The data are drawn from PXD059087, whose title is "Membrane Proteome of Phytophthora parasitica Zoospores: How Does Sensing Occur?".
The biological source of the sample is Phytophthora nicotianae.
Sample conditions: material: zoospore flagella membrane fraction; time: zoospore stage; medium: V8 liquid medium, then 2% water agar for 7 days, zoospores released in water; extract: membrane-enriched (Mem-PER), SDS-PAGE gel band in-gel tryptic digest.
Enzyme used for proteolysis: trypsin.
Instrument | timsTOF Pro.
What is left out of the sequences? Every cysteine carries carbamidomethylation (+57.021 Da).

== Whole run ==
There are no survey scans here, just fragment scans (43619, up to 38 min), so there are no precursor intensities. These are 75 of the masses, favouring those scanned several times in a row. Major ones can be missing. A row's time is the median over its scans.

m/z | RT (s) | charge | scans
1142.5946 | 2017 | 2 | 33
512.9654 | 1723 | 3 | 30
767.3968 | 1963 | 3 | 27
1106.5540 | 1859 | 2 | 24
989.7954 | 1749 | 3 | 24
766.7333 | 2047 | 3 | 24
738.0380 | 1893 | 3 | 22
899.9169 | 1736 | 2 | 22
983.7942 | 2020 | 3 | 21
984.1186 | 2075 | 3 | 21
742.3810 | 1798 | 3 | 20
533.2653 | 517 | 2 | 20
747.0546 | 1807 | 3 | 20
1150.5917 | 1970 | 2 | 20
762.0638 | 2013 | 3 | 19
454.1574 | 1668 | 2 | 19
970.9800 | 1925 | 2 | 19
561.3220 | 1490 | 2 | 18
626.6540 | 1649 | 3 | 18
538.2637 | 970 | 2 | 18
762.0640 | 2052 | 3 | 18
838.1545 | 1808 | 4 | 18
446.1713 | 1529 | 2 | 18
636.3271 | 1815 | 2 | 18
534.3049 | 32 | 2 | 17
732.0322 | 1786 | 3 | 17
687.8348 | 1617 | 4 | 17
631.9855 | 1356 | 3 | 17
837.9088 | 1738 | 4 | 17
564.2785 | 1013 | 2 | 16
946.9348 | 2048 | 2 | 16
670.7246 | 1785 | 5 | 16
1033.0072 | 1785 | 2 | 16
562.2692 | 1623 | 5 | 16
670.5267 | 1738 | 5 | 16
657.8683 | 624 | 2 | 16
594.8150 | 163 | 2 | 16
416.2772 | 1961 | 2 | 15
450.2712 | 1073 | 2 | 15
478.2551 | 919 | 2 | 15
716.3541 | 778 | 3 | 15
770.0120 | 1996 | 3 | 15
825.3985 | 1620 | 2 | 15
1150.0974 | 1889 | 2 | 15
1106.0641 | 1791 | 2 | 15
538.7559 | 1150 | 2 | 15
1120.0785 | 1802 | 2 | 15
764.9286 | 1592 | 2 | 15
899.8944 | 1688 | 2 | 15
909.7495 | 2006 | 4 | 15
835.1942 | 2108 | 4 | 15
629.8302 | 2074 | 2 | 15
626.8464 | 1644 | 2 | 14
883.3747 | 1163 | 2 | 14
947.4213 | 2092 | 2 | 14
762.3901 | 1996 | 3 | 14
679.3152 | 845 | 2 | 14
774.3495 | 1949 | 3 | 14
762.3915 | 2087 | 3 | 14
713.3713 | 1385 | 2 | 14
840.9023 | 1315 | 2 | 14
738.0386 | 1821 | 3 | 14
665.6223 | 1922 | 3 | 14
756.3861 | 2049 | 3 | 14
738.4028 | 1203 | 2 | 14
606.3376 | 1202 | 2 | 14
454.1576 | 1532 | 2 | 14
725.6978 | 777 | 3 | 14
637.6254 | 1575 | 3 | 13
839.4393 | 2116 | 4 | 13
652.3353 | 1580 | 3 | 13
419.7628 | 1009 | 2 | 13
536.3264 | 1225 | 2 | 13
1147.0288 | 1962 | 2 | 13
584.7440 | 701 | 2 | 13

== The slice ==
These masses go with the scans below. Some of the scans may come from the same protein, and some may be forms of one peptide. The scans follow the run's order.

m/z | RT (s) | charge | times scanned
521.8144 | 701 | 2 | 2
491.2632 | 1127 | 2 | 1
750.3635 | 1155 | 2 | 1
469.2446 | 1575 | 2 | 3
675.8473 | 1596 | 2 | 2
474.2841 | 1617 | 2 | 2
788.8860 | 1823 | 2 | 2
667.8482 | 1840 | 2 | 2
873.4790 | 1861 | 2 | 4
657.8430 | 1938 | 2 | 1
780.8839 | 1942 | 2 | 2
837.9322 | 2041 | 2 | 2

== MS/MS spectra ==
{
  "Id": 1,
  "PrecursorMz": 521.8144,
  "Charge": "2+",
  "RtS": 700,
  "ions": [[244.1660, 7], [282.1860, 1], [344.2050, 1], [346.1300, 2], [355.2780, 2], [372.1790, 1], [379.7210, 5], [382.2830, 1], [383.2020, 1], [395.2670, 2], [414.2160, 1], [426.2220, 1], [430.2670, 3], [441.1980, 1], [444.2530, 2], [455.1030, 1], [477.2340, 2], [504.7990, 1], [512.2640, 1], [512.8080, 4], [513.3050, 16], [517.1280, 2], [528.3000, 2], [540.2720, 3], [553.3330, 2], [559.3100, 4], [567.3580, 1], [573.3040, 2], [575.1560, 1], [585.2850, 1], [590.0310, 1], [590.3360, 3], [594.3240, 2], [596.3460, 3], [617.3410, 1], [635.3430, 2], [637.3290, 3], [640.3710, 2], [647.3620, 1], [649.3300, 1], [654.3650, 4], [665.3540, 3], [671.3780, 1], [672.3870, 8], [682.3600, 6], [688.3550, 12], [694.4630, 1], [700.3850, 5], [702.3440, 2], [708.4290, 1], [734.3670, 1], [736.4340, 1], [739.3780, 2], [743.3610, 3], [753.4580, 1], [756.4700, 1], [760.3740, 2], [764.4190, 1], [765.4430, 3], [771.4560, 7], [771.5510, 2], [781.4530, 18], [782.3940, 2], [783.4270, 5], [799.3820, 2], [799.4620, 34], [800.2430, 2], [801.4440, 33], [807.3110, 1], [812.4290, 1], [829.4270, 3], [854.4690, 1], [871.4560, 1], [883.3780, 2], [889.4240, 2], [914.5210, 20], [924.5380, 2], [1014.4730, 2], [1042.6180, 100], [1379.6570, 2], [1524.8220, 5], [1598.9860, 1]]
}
Peak identities:
* 244.1660 = y2
* 430.2670 = y4
* 559.3100 = y5
* 688.3550 = y6
* 801.4440 = y7
* 914.5210 = y8
* 700.3850 = b6
* 799.4620 = b7
* 783.4270 = y7-H2O
* 781.4530 = b7-H2O
* 512.8080 = prec-H2O++
* 513.3050 = prec-NH3++
* 1042.6180 = prec
* 372.1790 = int(LEE)
ID: KLLEESVPK (0.99)

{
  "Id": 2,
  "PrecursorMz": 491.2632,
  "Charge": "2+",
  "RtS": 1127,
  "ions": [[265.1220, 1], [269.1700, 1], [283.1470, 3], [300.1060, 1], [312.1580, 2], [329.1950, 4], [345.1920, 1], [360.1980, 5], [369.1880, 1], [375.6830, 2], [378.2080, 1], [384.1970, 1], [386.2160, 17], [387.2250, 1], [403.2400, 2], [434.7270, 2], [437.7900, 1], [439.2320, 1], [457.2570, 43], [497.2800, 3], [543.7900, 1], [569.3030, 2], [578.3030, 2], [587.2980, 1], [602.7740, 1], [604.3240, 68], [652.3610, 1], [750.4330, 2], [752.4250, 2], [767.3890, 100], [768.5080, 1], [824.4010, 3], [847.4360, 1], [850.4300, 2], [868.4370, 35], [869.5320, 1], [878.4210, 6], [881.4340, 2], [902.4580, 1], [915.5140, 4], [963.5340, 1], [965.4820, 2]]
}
Peak identities:
* 329.1950 = y3
* 386.2160 = y4
* 457.2570 = y5
* 604.3240 = y6
* 767.3890 = y7
* 384.1970 = y7++
* 868.4370 = y8
* 434.7270 = y8++
* 378.2080 = b3
* 369.1880 = y4-NH3
* 587.2980 = y6-NH3
* 375.6830 = y7-NH3++
* 850.4300 = y8-H2O
* 360.1980 = b3-H2O
* 578.3030 = b5-H2O
* 265.1220 = int(TY)
ID: LTYFAGPGR (0.99)

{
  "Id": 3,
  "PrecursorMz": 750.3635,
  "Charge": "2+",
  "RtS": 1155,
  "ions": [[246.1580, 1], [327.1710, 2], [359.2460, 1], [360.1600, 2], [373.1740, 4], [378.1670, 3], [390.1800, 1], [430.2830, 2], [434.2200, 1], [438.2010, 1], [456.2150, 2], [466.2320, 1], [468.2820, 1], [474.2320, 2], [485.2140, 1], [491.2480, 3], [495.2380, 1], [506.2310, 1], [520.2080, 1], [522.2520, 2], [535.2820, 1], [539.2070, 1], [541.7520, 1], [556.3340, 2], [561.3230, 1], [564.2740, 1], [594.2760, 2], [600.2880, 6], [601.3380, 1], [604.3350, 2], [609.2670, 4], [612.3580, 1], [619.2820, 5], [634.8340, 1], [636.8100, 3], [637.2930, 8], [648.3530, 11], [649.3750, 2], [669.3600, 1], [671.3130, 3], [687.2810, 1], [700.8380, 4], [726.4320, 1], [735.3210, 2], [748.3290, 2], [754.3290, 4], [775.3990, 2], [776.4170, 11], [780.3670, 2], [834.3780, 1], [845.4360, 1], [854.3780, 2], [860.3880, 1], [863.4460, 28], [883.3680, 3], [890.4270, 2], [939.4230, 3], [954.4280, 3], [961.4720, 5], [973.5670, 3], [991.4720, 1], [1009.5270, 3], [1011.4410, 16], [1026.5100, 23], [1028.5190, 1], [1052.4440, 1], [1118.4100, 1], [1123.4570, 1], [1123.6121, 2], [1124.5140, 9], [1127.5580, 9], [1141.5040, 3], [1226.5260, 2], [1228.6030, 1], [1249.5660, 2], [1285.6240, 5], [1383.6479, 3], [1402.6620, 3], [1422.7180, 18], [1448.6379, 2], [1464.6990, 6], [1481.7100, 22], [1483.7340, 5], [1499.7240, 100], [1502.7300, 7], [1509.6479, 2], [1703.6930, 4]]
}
Peak identities:
* 246.1580 = y2
* 359.2460 = y3
* 430.2830 = y4
* 561.3230 = y5
* 648.3530 = y6
* 776.4170 = y7
* 863.4460 = y8
* 1026.5100 = y9
* 1127.5580 = y10
* 564.2740 = y10++
* 1228.6030 = y11
* 1285.6240 = y12
* 700.8380 = y13++
* 373.1740 = b4
* 474.2320 = b5
* 637.2930 = b6
* 939.4230 = b9
* 1141.5040 = b11
* 845.4360 = y8-H2O
* 1383.6479 = y13-NH3
* 456.2150 = b5-H2O
* 619.2820 = b6-H2O
* 834.3780 = b8-H2O
* 1052.4440 = b10-H2O
* 1123.4570 = b11-H2O
* 1499.7240 = prec
ID: VDGTTYSQSMAIAR (0.99)

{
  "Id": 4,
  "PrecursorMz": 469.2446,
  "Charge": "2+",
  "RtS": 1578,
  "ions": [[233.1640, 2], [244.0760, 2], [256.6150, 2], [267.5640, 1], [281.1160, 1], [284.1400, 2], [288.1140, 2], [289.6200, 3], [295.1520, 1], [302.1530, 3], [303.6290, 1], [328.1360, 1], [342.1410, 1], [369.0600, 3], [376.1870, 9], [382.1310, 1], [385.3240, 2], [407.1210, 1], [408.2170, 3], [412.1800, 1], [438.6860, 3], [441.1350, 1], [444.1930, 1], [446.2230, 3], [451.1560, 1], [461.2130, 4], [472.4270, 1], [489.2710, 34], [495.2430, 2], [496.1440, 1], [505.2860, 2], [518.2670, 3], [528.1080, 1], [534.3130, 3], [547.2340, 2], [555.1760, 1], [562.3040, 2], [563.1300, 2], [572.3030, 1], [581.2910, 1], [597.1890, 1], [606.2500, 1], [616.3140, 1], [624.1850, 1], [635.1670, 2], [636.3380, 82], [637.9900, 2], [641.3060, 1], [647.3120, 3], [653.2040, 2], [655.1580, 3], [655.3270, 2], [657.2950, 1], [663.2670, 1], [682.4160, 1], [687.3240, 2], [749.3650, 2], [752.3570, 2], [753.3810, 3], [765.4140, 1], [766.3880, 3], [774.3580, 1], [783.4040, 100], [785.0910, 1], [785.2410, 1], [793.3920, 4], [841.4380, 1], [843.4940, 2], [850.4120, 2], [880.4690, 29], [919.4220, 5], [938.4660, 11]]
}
Peak identities:
* 376.1870 = y3
* 489.2710 = y4
* 636.3380 = y5
* 783.4040 = y6
* 880.4690 = y7
* 302.1530 = b3
* 562.3040 = b5
* 765.4140 = y6-H2O
* 766.3880 = y6-NH3
* 284.1400 = b3-H2O
* 774.3580 = b7-NH3
* 534.3130 = a5
* 505.2860 = int(PFFL)
ID: GPFFLNDK (0.99)

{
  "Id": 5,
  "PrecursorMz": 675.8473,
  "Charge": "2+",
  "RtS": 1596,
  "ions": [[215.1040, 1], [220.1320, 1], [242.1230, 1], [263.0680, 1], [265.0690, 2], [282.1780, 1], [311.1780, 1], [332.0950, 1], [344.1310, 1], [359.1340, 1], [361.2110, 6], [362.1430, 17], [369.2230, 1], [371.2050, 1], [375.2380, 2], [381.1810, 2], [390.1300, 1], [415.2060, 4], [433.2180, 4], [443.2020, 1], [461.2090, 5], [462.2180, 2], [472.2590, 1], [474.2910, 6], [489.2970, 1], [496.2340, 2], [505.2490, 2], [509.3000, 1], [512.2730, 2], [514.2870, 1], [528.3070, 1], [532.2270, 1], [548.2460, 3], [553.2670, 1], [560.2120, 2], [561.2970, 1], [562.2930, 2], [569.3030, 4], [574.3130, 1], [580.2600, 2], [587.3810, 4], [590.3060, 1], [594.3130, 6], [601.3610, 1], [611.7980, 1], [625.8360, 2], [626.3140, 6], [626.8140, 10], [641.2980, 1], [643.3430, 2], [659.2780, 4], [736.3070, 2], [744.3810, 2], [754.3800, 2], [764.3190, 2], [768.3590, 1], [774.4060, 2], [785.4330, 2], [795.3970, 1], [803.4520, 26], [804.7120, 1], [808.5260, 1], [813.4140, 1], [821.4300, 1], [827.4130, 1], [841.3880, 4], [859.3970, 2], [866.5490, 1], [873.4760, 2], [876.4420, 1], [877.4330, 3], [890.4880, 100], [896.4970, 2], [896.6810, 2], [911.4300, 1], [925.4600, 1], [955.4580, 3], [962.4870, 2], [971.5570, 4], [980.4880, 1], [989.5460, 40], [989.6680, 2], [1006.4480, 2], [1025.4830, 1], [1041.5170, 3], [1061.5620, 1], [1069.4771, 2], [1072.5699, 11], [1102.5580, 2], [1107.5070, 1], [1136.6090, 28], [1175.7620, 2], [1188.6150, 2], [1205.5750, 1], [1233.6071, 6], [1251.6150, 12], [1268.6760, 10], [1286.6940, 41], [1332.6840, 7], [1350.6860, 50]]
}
Peak identities:
* 361.2110 = y3
* 474.2910 = y4
* 587.3810 = y5
* 803.4520 = y7
* 890.4880 = y8
* 989.5460 = y9
* 1136.6090 = y10
* 1251.6150 = y11
* 626.3140 = y11++
* 215.1040 = b2
* 362.1430 = b3
* 461.2090 = b4
* 548.2460 = b5
* 764.3190 = b7
* 785.4330 = y7-H2O
* 873.4760 = y8-NH3
* 971.5570 = y9-H2O
* 1233.6071 = y11-H2O
* 594.3130 = y11-CH4SO++
* 344.1310 = b3-H2O
* 443.2020 = b4-H2O
* 659.2780 = b6-H2O
* 859.3970 = b8-H2O
* 1041.5170 = b10-CH4SO
* 1350.6860 = prec
ID: VDM[Oxidation]VSESLIDVK (0.99)

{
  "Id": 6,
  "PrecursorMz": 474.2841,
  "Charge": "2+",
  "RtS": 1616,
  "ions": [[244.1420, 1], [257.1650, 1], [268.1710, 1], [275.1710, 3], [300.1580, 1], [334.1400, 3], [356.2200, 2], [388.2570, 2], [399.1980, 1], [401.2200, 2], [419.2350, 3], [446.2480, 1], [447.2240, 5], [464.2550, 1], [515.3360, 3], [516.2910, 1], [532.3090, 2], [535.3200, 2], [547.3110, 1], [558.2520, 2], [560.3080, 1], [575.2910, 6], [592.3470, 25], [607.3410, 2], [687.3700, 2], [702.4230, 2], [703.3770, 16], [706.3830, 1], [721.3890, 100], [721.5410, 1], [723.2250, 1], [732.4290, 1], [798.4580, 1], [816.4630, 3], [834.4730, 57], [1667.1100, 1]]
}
Peak identities:
* 275.1710 = y2
* 388.2570 = y3
* 535.3200 = y4
* 592.3470 = y5
* 721.3890 = y6
* 834.4730 = y7
* 356.2200 = b3
* 560.3080 = b5
* 703.3770 = y6-H2O
* 816.4630 = y7-H2O
* 300.1580 = int(LEG)
* 334.1400 = int(EGF)
* 447.2240 = int(LEGF)
ID: LLEGFIQK (0.99)

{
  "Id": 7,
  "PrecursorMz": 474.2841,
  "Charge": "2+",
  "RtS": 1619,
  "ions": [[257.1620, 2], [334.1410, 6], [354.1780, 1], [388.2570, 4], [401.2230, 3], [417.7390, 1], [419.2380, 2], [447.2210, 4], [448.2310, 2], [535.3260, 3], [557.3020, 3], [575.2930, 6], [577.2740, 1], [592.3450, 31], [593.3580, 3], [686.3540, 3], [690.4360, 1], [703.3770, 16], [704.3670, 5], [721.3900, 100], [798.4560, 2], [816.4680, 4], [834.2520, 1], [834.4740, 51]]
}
The same precursor as scan 6 and at about the same time. Shared peaks include that scan's y3, y4, y5, y6 and y7.
Peak identities:
* 388.2570 = y3
* 535.3260 = y4
* 592.3450 = y5
* 721.3900 = y6
* 834.4740 = y7
* 417.7390 = y7++
* 257.1620 = y2-H2O
* 703.3770 = y6-H2O
* 704.3670 = y6-NH3
* 816.4680 = y7-H2O
* 334.1410 = int(EGF)
ID: LLEGFIQK (0.99)

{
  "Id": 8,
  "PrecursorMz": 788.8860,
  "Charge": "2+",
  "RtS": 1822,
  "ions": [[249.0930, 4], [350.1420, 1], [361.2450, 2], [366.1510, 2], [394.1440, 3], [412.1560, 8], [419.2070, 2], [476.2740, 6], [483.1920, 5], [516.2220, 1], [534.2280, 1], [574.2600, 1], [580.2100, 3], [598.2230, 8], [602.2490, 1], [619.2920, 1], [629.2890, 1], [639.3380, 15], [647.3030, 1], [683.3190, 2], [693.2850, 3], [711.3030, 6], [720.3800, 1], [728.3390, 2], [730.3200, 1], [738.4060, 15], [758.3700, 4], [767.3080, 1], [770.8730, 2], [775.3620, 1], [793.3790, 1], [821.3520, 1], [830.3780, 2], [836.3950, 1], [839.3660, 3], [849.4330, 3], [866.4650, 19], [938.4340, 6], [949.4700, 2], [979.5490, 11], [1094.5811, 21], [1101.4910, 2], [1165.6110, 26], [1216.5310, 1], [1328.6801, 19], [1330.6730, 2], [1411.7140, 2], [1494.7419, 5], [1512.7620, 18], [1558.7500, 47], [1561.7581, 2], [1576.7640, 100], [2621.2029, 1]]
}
Peak identities:
* 361.2450 = y3
* 476.2740 = y4
* 639.3380 = y5
* 738.4060 = y6
* 866.4650 = y7
* 979.5490 = y8
* 1094.5811 = y9
* 1165.6110 = y10
* 1328.6801 = y11
* 249.0930 = b2
* 412.1560 = b3
* 483.1920 = b4
* 598.2230 = b5
* 711.3030 = b6
* 839.3660 = b7
* 938.4340 = b8
* 1101.4910 = b9
* 1216.5310 = b10
* 849.4330 = y7-NH3
* 1411.7140 = y12-H2O
* 394.1440 = b3-H2O
* 580.2100 = b5-H2O
* 647.3030 = b6-CH4SO
* 693.2850 = b6-H2O
* 775.3620 = b7-CH4SO
* 821.3520 = b7-H2O
* 1576.7640 = prec
ID: M[Oxidation]TYADLQVYDLTK (0.99)

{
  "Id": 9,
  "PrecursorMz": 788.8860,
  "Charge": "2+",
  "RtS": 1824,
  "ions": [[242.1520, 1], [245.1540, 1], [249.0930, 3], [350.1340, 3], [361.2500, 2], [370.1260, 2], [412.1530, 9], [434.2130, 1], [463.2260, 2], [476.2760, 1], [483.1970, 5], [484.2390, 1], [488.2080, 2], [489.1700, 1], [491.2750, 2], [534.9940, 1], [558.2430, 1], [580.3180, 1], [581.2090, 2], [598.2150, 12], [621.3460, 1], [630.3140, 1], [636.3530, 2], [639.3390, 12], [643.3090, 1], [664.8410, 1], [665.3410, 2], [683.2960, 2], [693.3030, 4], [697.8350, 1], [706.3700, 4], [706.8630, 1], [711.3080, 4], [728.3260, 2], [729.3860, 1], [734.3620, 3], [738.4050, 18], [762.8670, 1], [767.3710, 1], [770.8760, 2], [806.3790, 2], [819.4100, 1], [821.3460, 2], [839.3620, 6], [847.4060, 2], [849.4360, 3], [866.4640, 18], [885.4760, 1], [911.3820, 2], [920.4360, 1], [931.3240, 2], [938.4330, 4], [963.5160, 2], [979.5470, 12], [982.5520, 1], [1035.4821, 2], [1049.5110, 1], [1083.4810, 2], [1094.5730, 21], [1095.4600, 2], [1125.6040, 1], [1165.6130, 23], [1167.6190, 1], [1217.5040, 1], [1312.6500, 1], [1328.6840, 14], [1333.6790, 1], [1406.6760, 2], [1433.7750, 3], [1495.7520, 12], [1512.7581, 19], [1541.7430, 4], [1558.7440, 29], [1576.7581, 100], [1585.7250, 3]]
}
The same precursor as scan 8 and at about the same time. The peaks in common include that scan's y4, y5, y6, y7, y8, y9, y10 and y11.
Peak identities:
* 361.2500 = y3
* 476.2760 = y4
* 639.3390 = y5
* 738.4050 = y6
* 866.4640 = y7
* 979.5470 = y8
* 1094.5730 = y9
* 1165.6130 = y10
* 1328.6840 = y11
* 664.8410 = y11++
* 249.0930 = b2
* 412.1530 = b3
* 483.1970 = b4
* 598.2150 = b5
* 711.3080 = b6
* 839.3620 = b7
* 938.4330 = b8
* 849.4360 = y7-NH3
* 706.3700 = y12-H2O++
* 706.8630 = y12-NH3++
* 693.3030 = b6-H2O
* 821.3460 = b7-H2O
* 920.4360 = b8-H2O
* 1083.4810 = b9-H2O
* 1576.7581 = prec
* 242.1520 = int(LQ)
* 350.1340 = int(YAD)
ID: M[Oxidation]TYADLQVYDLTK (0.99)

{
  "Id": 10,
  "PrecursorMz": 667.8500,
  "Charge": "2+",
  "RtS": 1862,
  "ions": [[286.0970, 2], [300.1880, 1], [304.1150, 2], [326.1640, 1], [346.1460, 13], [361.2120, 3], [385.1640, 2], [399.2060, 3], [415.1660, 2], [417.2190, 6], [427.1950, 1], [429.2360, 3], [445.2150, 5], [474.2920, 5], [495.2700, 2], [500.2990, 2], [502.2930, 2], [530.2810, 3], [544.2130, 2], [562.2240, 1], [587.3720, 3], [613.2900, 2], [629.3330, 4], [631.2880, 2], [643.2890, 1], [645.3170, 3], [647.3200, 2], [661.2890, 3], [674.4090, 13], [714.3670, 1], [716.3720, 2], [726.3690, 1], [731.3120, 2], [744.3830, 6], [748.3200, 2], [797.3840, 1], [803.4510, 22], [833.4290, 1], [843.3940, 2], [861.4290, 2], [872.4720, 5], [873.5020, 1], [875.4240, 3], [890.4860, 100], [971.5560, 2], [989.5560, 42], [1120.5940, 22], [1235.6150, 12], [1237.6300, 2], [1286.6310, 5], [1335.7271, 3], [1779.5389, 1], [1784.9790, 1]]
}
Relative to scan 5, this peptide measures about 15.99 Da lighter. Recurring here: that scan's y3, y4, y5, y7, y8 and y9. Shifted by that mass: scan 5's b3 to 346.1460, b4 to 445.2150, b7 to 748.3200, y10 to 1120.5940, y11 to 1235.6150.
Peak identities:
* 361.2120 = y3
* 474.2920 = y4
* 587.3720 = y5
* 674.4090 = y6
* 803.4510 = y7
* 890.4860 = y8
* 989.5560 = y9
* 1120.5940 = y10
* 1235.6150 = y11
* 346.1460 = b3
* 445.2150 = b4
* 661.2890 = b6
* 748.3200 = b7
* 872.4720 = y8-H2O
* 971.5560 = y9-H2O
* 427.1950 = b4-H2O
* 843.3940 = b8-H2O
* 417.2190 = a4
* 304.1150 = int(SES)
* 429.2360 = int(SLID)
ID: VDMVSESLIDVK (0.99)

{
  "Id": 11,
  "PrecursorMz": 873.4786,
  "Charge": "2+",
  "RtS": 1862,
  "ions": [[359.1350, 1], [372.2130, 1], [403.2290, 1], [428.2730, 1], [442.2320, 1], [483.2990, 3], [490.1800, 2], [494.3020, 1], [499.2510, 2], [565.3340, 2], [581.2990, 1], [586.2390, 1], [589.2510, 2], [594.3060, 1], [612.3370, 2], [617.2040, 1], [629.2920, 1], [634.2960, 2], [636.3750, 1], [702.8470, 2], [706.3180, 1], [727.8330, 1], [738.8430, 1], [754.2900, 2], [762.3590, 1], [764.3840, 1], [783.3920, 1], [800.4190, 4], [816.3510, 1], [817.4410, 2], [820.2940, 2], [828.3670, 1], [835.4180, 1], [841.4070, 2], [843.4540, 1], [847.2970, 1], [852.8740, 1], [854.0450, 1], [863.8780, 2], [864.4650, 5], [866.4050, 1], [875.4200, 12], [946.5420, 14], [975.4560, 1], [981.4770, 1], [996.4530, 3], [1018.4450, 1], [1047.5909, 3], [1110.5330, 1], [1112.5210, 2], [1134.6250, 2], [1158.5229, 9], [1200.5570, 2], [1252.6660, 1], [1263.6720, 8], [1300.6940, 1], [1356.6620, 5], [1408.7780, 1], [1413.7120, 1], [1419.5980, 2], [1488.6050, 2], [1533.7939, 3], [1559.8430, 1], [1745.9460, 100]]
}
Peak identities:
* 494.3020 = y4
* 565.3340 = y5
* 636.3750 = y6
* 946.5420 = y9
* 1047.5909 = y10
* 1134.6250 = y11
* 1263.6720 = y12
* 1533.7939 = y15
* 483.2990 = b5
* 612.3370 = b6
* 800.4190 = b8
* 1252.6660 = b13
* 783.3920 = b8-NH3
* 864.4650 = prec-H2O++
* 1745.9460 = prec
ID: LVGNVESTPNVAAYLAK (0.99)

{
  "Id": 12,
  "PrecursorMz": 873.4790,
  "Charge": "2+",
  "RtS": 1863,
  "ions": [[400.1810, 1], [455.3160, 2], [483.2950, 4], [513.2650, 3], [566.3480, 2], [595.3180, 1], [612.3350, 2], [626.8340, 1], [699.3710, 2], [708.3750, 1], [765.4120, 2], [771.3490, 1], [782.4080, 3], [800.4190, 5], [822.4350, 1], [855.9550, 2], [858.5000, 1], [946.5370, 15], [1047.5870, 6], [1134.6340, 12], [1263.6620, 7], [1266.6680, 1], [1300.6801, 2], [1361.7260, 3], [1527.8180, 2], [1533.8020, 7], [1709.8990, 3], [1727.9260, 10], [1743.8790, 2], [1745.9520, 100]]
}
Same precursor as scan 11 and at about the same time. Recurring here: scan 11's b5, b6, b8, y9, y10, y11, y12 and y15.
Peak identities:
* 946.5370 = y9
* 1047.5870 = y10
* 1134.6340 = y11
* 1263.6620 = y12
* 1533.8020 = y15
* 483.2950 = b5
* 612.3350 = b6
* 699.3710 = b7
* 800.4190 = b8
* 595.3180 = b6-NH3
* 782.4080 = b8-H2O
* 1745.9520 = prec
ID: LVGNVESTPNVAAYLAK (0.90)

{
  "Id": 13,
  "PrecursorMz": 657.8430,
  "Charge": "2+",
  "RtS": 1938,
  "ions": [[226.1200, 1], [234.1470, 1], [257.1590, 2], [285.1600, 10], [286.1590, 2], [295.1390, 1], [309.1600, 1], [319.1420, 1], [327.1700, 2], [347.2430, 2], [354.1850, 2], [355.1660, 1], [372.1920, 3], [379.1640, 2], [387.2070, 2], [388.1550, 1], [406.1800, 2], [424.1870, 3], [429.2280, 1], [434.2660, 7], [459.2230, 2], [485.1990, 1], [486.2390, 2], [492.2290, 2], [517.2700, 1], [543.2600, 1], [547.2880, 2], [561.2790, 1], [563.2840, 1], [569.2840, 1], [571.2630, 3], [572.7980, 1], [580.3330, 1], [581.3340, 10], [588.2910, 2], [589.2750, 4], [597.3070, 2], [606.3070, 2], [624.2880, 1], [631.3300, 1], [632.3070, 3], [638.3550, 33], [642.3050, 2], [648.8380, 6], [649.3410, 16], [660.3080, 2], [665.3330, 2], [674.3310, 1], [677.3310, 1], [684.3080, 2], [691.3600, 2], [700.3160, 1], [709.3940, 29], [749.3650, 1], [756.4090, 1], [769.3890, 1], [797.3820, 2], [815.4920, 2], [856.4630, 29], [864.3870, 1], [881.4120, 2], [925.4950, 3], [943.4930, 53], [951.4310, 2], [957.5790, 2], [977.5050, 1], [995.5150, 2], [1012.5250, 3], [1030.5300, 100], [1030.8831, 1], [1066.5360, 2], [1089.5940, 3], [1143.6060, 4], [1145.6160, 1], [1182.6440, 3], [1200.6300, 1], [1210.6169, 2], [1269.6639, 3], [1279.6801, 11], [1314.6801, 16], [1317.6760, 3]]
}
Peak identities:
* 234.1470 = y2
* 434.2660 = y4
* 581.3340 = y5
* 638.3550 = y6
* 709.3940 = y7
* 856.4630 = y8
* 943.4930 = y9
* 1030.5300 = y10
* 1143.6060 = y11
* 1200.6300 = y12
* 285.1600 = b3
* 372.1920 = b4
* 459.2230 = b5
* 677.3310 = b7
* 1012.5250 = y10-H2O
* 355.1660 = b4-NH3
* 660.3080 = b7-NH3
* 864.3870 = b9-NH3
* 951.4310 = b10-NH3
* 648.8380 = prec-H2O++
* 1314.6801 = prec
ID: NGLSSFAGFSLSK (0.99)

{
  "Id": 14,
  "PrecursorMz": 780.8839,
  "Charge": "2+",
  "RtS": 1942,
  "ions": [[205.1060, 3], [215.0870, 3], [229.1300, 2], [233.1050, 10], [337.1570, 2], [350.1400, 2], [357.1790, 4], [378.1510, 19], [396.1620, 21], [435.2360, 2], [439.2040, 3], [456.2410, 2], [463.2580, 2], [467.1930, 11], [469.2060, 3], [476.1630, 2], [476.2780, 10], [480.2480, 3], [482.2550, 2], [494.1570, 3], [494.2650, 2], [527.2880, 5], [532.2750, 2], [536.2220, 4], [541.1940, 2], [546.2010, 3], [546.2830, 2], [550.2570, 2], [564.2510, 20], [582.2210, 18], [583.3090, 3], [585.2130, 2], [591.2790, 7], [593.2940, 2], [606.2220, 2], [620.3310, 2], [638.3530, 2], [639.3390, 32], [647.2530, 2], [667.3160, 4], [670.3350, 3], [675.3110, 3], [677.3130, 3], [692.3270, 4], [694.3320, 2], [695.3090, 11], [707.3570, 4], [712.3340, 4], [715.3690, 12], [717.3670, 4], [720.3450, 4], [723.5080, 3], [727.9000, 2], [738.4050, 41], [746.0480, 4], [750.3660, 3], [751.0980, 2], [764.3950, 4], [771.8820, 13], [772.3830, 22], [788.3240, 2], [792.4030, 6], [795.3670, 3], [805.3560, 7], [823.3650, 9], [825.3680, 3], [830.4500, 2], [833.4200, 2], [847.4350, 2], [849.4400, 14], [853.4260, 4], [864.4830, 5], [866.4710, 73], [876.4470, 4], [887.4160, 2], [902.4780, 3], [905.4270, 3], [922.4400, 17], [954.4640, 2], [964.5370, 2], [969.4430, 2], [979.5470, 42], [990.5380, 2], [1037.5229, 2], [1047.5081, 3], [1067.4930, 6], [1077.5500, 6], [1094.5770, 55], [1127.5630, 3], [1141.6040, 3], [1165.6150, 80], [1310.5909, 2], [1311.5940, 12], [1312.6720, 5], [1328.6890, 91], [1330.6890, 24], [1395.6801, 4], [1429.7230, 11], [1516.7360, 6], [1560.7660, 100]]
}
Against scan 8, the neutral mass is about 16.00 Da lighter. The peaks in common include that scan's y4, y5, y6, y7, y8, y9, y10 and y11. Moved by the same mass: that scan's b3 to 396.1620, b4 to 467.1930, b5 to 582.2210, b6 to 695.3090, b7 to 823.3650.
Peak identities:
* 476.2780 = y4
* 639.3390 = y5
* 738.4050 = y6
* 866.4710 = y7
* 979.5470 = y8
* 1094.5770 = y9
* 1165.6150 = y10
* 583.3090 = y10++
* 1328.6890 = y11
* 1429.7230 = y12
* 715.3690 = y12++
* 396.1620 = b3
* 467.1930 = b4
* 582.2210 = b5
* 695.3090 = b6
* 823.3650 = b7
* 922.4400 = b8
* 849.4400 = y7-NH3
* 1077.5500 = y9-NH3
* 215.0870 = b2-H2O
* 378.1510 = b3-H2O
* 805.3560 = b7-H2O
* 1067.4930 = b9-H2O
* 439.2040 = a4
* 667.3160 = a6
* 771.8820 = prec-H2O++
* 772.3830 = prec-NH3++
* 1560.7660 = prec
* 357.1790 = int(DLQ)
ID: MTYADLQVYDLTK (0.99)

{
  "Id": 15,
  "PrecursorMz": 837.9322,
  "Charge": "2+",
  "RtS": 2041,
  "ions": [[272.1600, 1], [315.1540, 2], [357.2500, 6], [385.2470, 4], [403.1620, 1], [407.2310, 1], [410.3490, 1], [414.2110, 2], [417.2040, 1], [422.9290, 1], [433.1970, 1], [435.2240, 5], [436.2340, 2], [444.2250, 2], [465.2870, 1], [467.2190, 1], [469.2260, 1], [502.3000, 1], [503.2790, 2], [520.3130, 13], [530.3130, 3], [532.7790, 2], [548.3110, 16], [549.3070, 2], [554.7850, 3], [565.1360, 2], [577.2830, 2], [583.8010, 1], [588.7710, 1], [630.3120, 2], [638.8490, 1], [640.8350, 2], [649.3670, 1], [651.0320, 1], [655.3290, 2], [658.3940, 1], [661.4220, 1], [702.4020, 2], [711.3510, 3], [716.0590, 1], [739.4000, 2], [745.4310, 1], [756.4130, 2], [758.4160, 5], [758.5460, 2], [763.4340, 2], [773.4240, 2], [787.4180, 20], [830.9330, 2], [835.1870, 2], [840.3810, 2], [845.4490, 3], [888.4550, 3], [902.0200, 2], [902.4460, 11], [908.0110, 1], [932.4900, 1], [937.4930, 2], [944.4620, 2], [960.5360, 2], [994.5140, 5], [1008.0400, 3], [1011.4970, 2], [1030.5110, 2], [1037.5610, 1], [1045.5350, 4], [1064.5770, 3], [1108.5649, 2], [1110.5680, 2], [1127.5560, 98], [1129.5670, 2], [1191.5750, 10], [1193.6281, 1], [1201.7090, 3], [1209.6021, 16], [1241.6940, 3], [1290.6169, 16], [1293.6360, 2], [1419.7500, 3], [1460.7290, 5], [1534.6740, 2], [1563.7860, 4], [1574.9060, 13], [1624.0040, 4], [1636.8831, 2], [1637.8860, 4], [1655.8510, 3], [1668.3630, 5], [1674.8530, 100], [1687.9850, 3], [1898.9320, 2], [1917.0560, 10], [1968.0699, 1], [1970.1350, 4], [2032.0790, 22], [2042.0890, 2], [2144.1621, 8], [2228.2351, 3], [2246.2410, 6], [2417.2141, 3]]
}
Peak identities:
* 577.2830 = y4
* 787.4180 = y6
* 902.4460 = y7
* 1030.5110 = y8
* 1127.5560 = y9
* 1290.6169 = y10
* 1460.7290 = y12
* 272.1600 = b3
* 385.2470 = b4
* 548.3110 = b5
* 773.4240 = b7
* 888.4550 = b8
* 357.2500 = a4
* 520.3130 = a5
* 745.4310 = a7
* 1674.8530 = prec
* 435.2240 = int(TGLY)
ID: LTGLYPQDPLECLR (0.99)

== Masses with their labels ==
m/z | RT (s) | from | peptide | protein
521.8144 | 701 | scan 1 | KLLEESVPK | Hematopoietic prostaglandin D synthase (A0A0W8BY62)
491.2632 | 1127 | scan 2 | LTYFAGPGR | Hematopoietic prostaglandin D synthase (A0A0W8BY62)
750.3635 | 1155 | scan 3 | VDGTTYSQSMAIAR | Hematopoietic prostaglandin D synthase (A0A0W8BY62)
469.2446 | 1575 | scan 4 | GPFFLNDK | Hematopoietic prostaglandin D synthase (A0A0W8BY62)
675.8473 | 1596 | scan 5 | VDM[Oxidation]VSESLIDVK | Hematopoietic prostaglandin D synthase (A0A0W8BY62)
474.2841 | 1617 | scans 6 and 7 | LLEGFIQK | Hematopoietic prostaglandin D synthase (A0A0W8BY62)
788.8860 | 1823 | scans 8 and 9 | M[Oxidation]TYADLQVYDLTK | Hematopoietic prostaglandin D synthase (A0A0W8BY62)
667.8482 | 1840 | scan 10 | VDMVSESLIDVK | Hematopoietic prostaglandin D synthase (A0A0W8BY62)
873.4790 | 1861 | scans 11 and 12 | LVGNVESTPNVAAYLAK | Hematopoietic prostaglandin D synthase (A0A0W8BY62)
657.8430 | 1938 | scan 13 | NGLSSFAGFSLSK | Hematopoietic prostaglandin D synthase (A0A0W8BY62)
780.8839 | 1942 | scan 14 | MTYADLQVYDLTK | Hematopoietic prostaglandin D synthase (A0A0W8BY62)
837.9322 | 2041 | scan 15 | LTGLYPQDPLECLR | Hematopoietic prostaglandin D synthase (A0A0W8BY62)

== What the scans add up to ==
- Scans 1, 2, 3, 4, 5, 6, 7, 8, 9, 10, 11, 12, 13, 14 and 15: 10 peptides of Hematopoietic prostaglandin D synthase (AM587_10017141, A0A0W8BY62). These scans cover residues 45-53, 95-108, 113-138, 160-168, 172-213 and 220-236 of its 239 residues.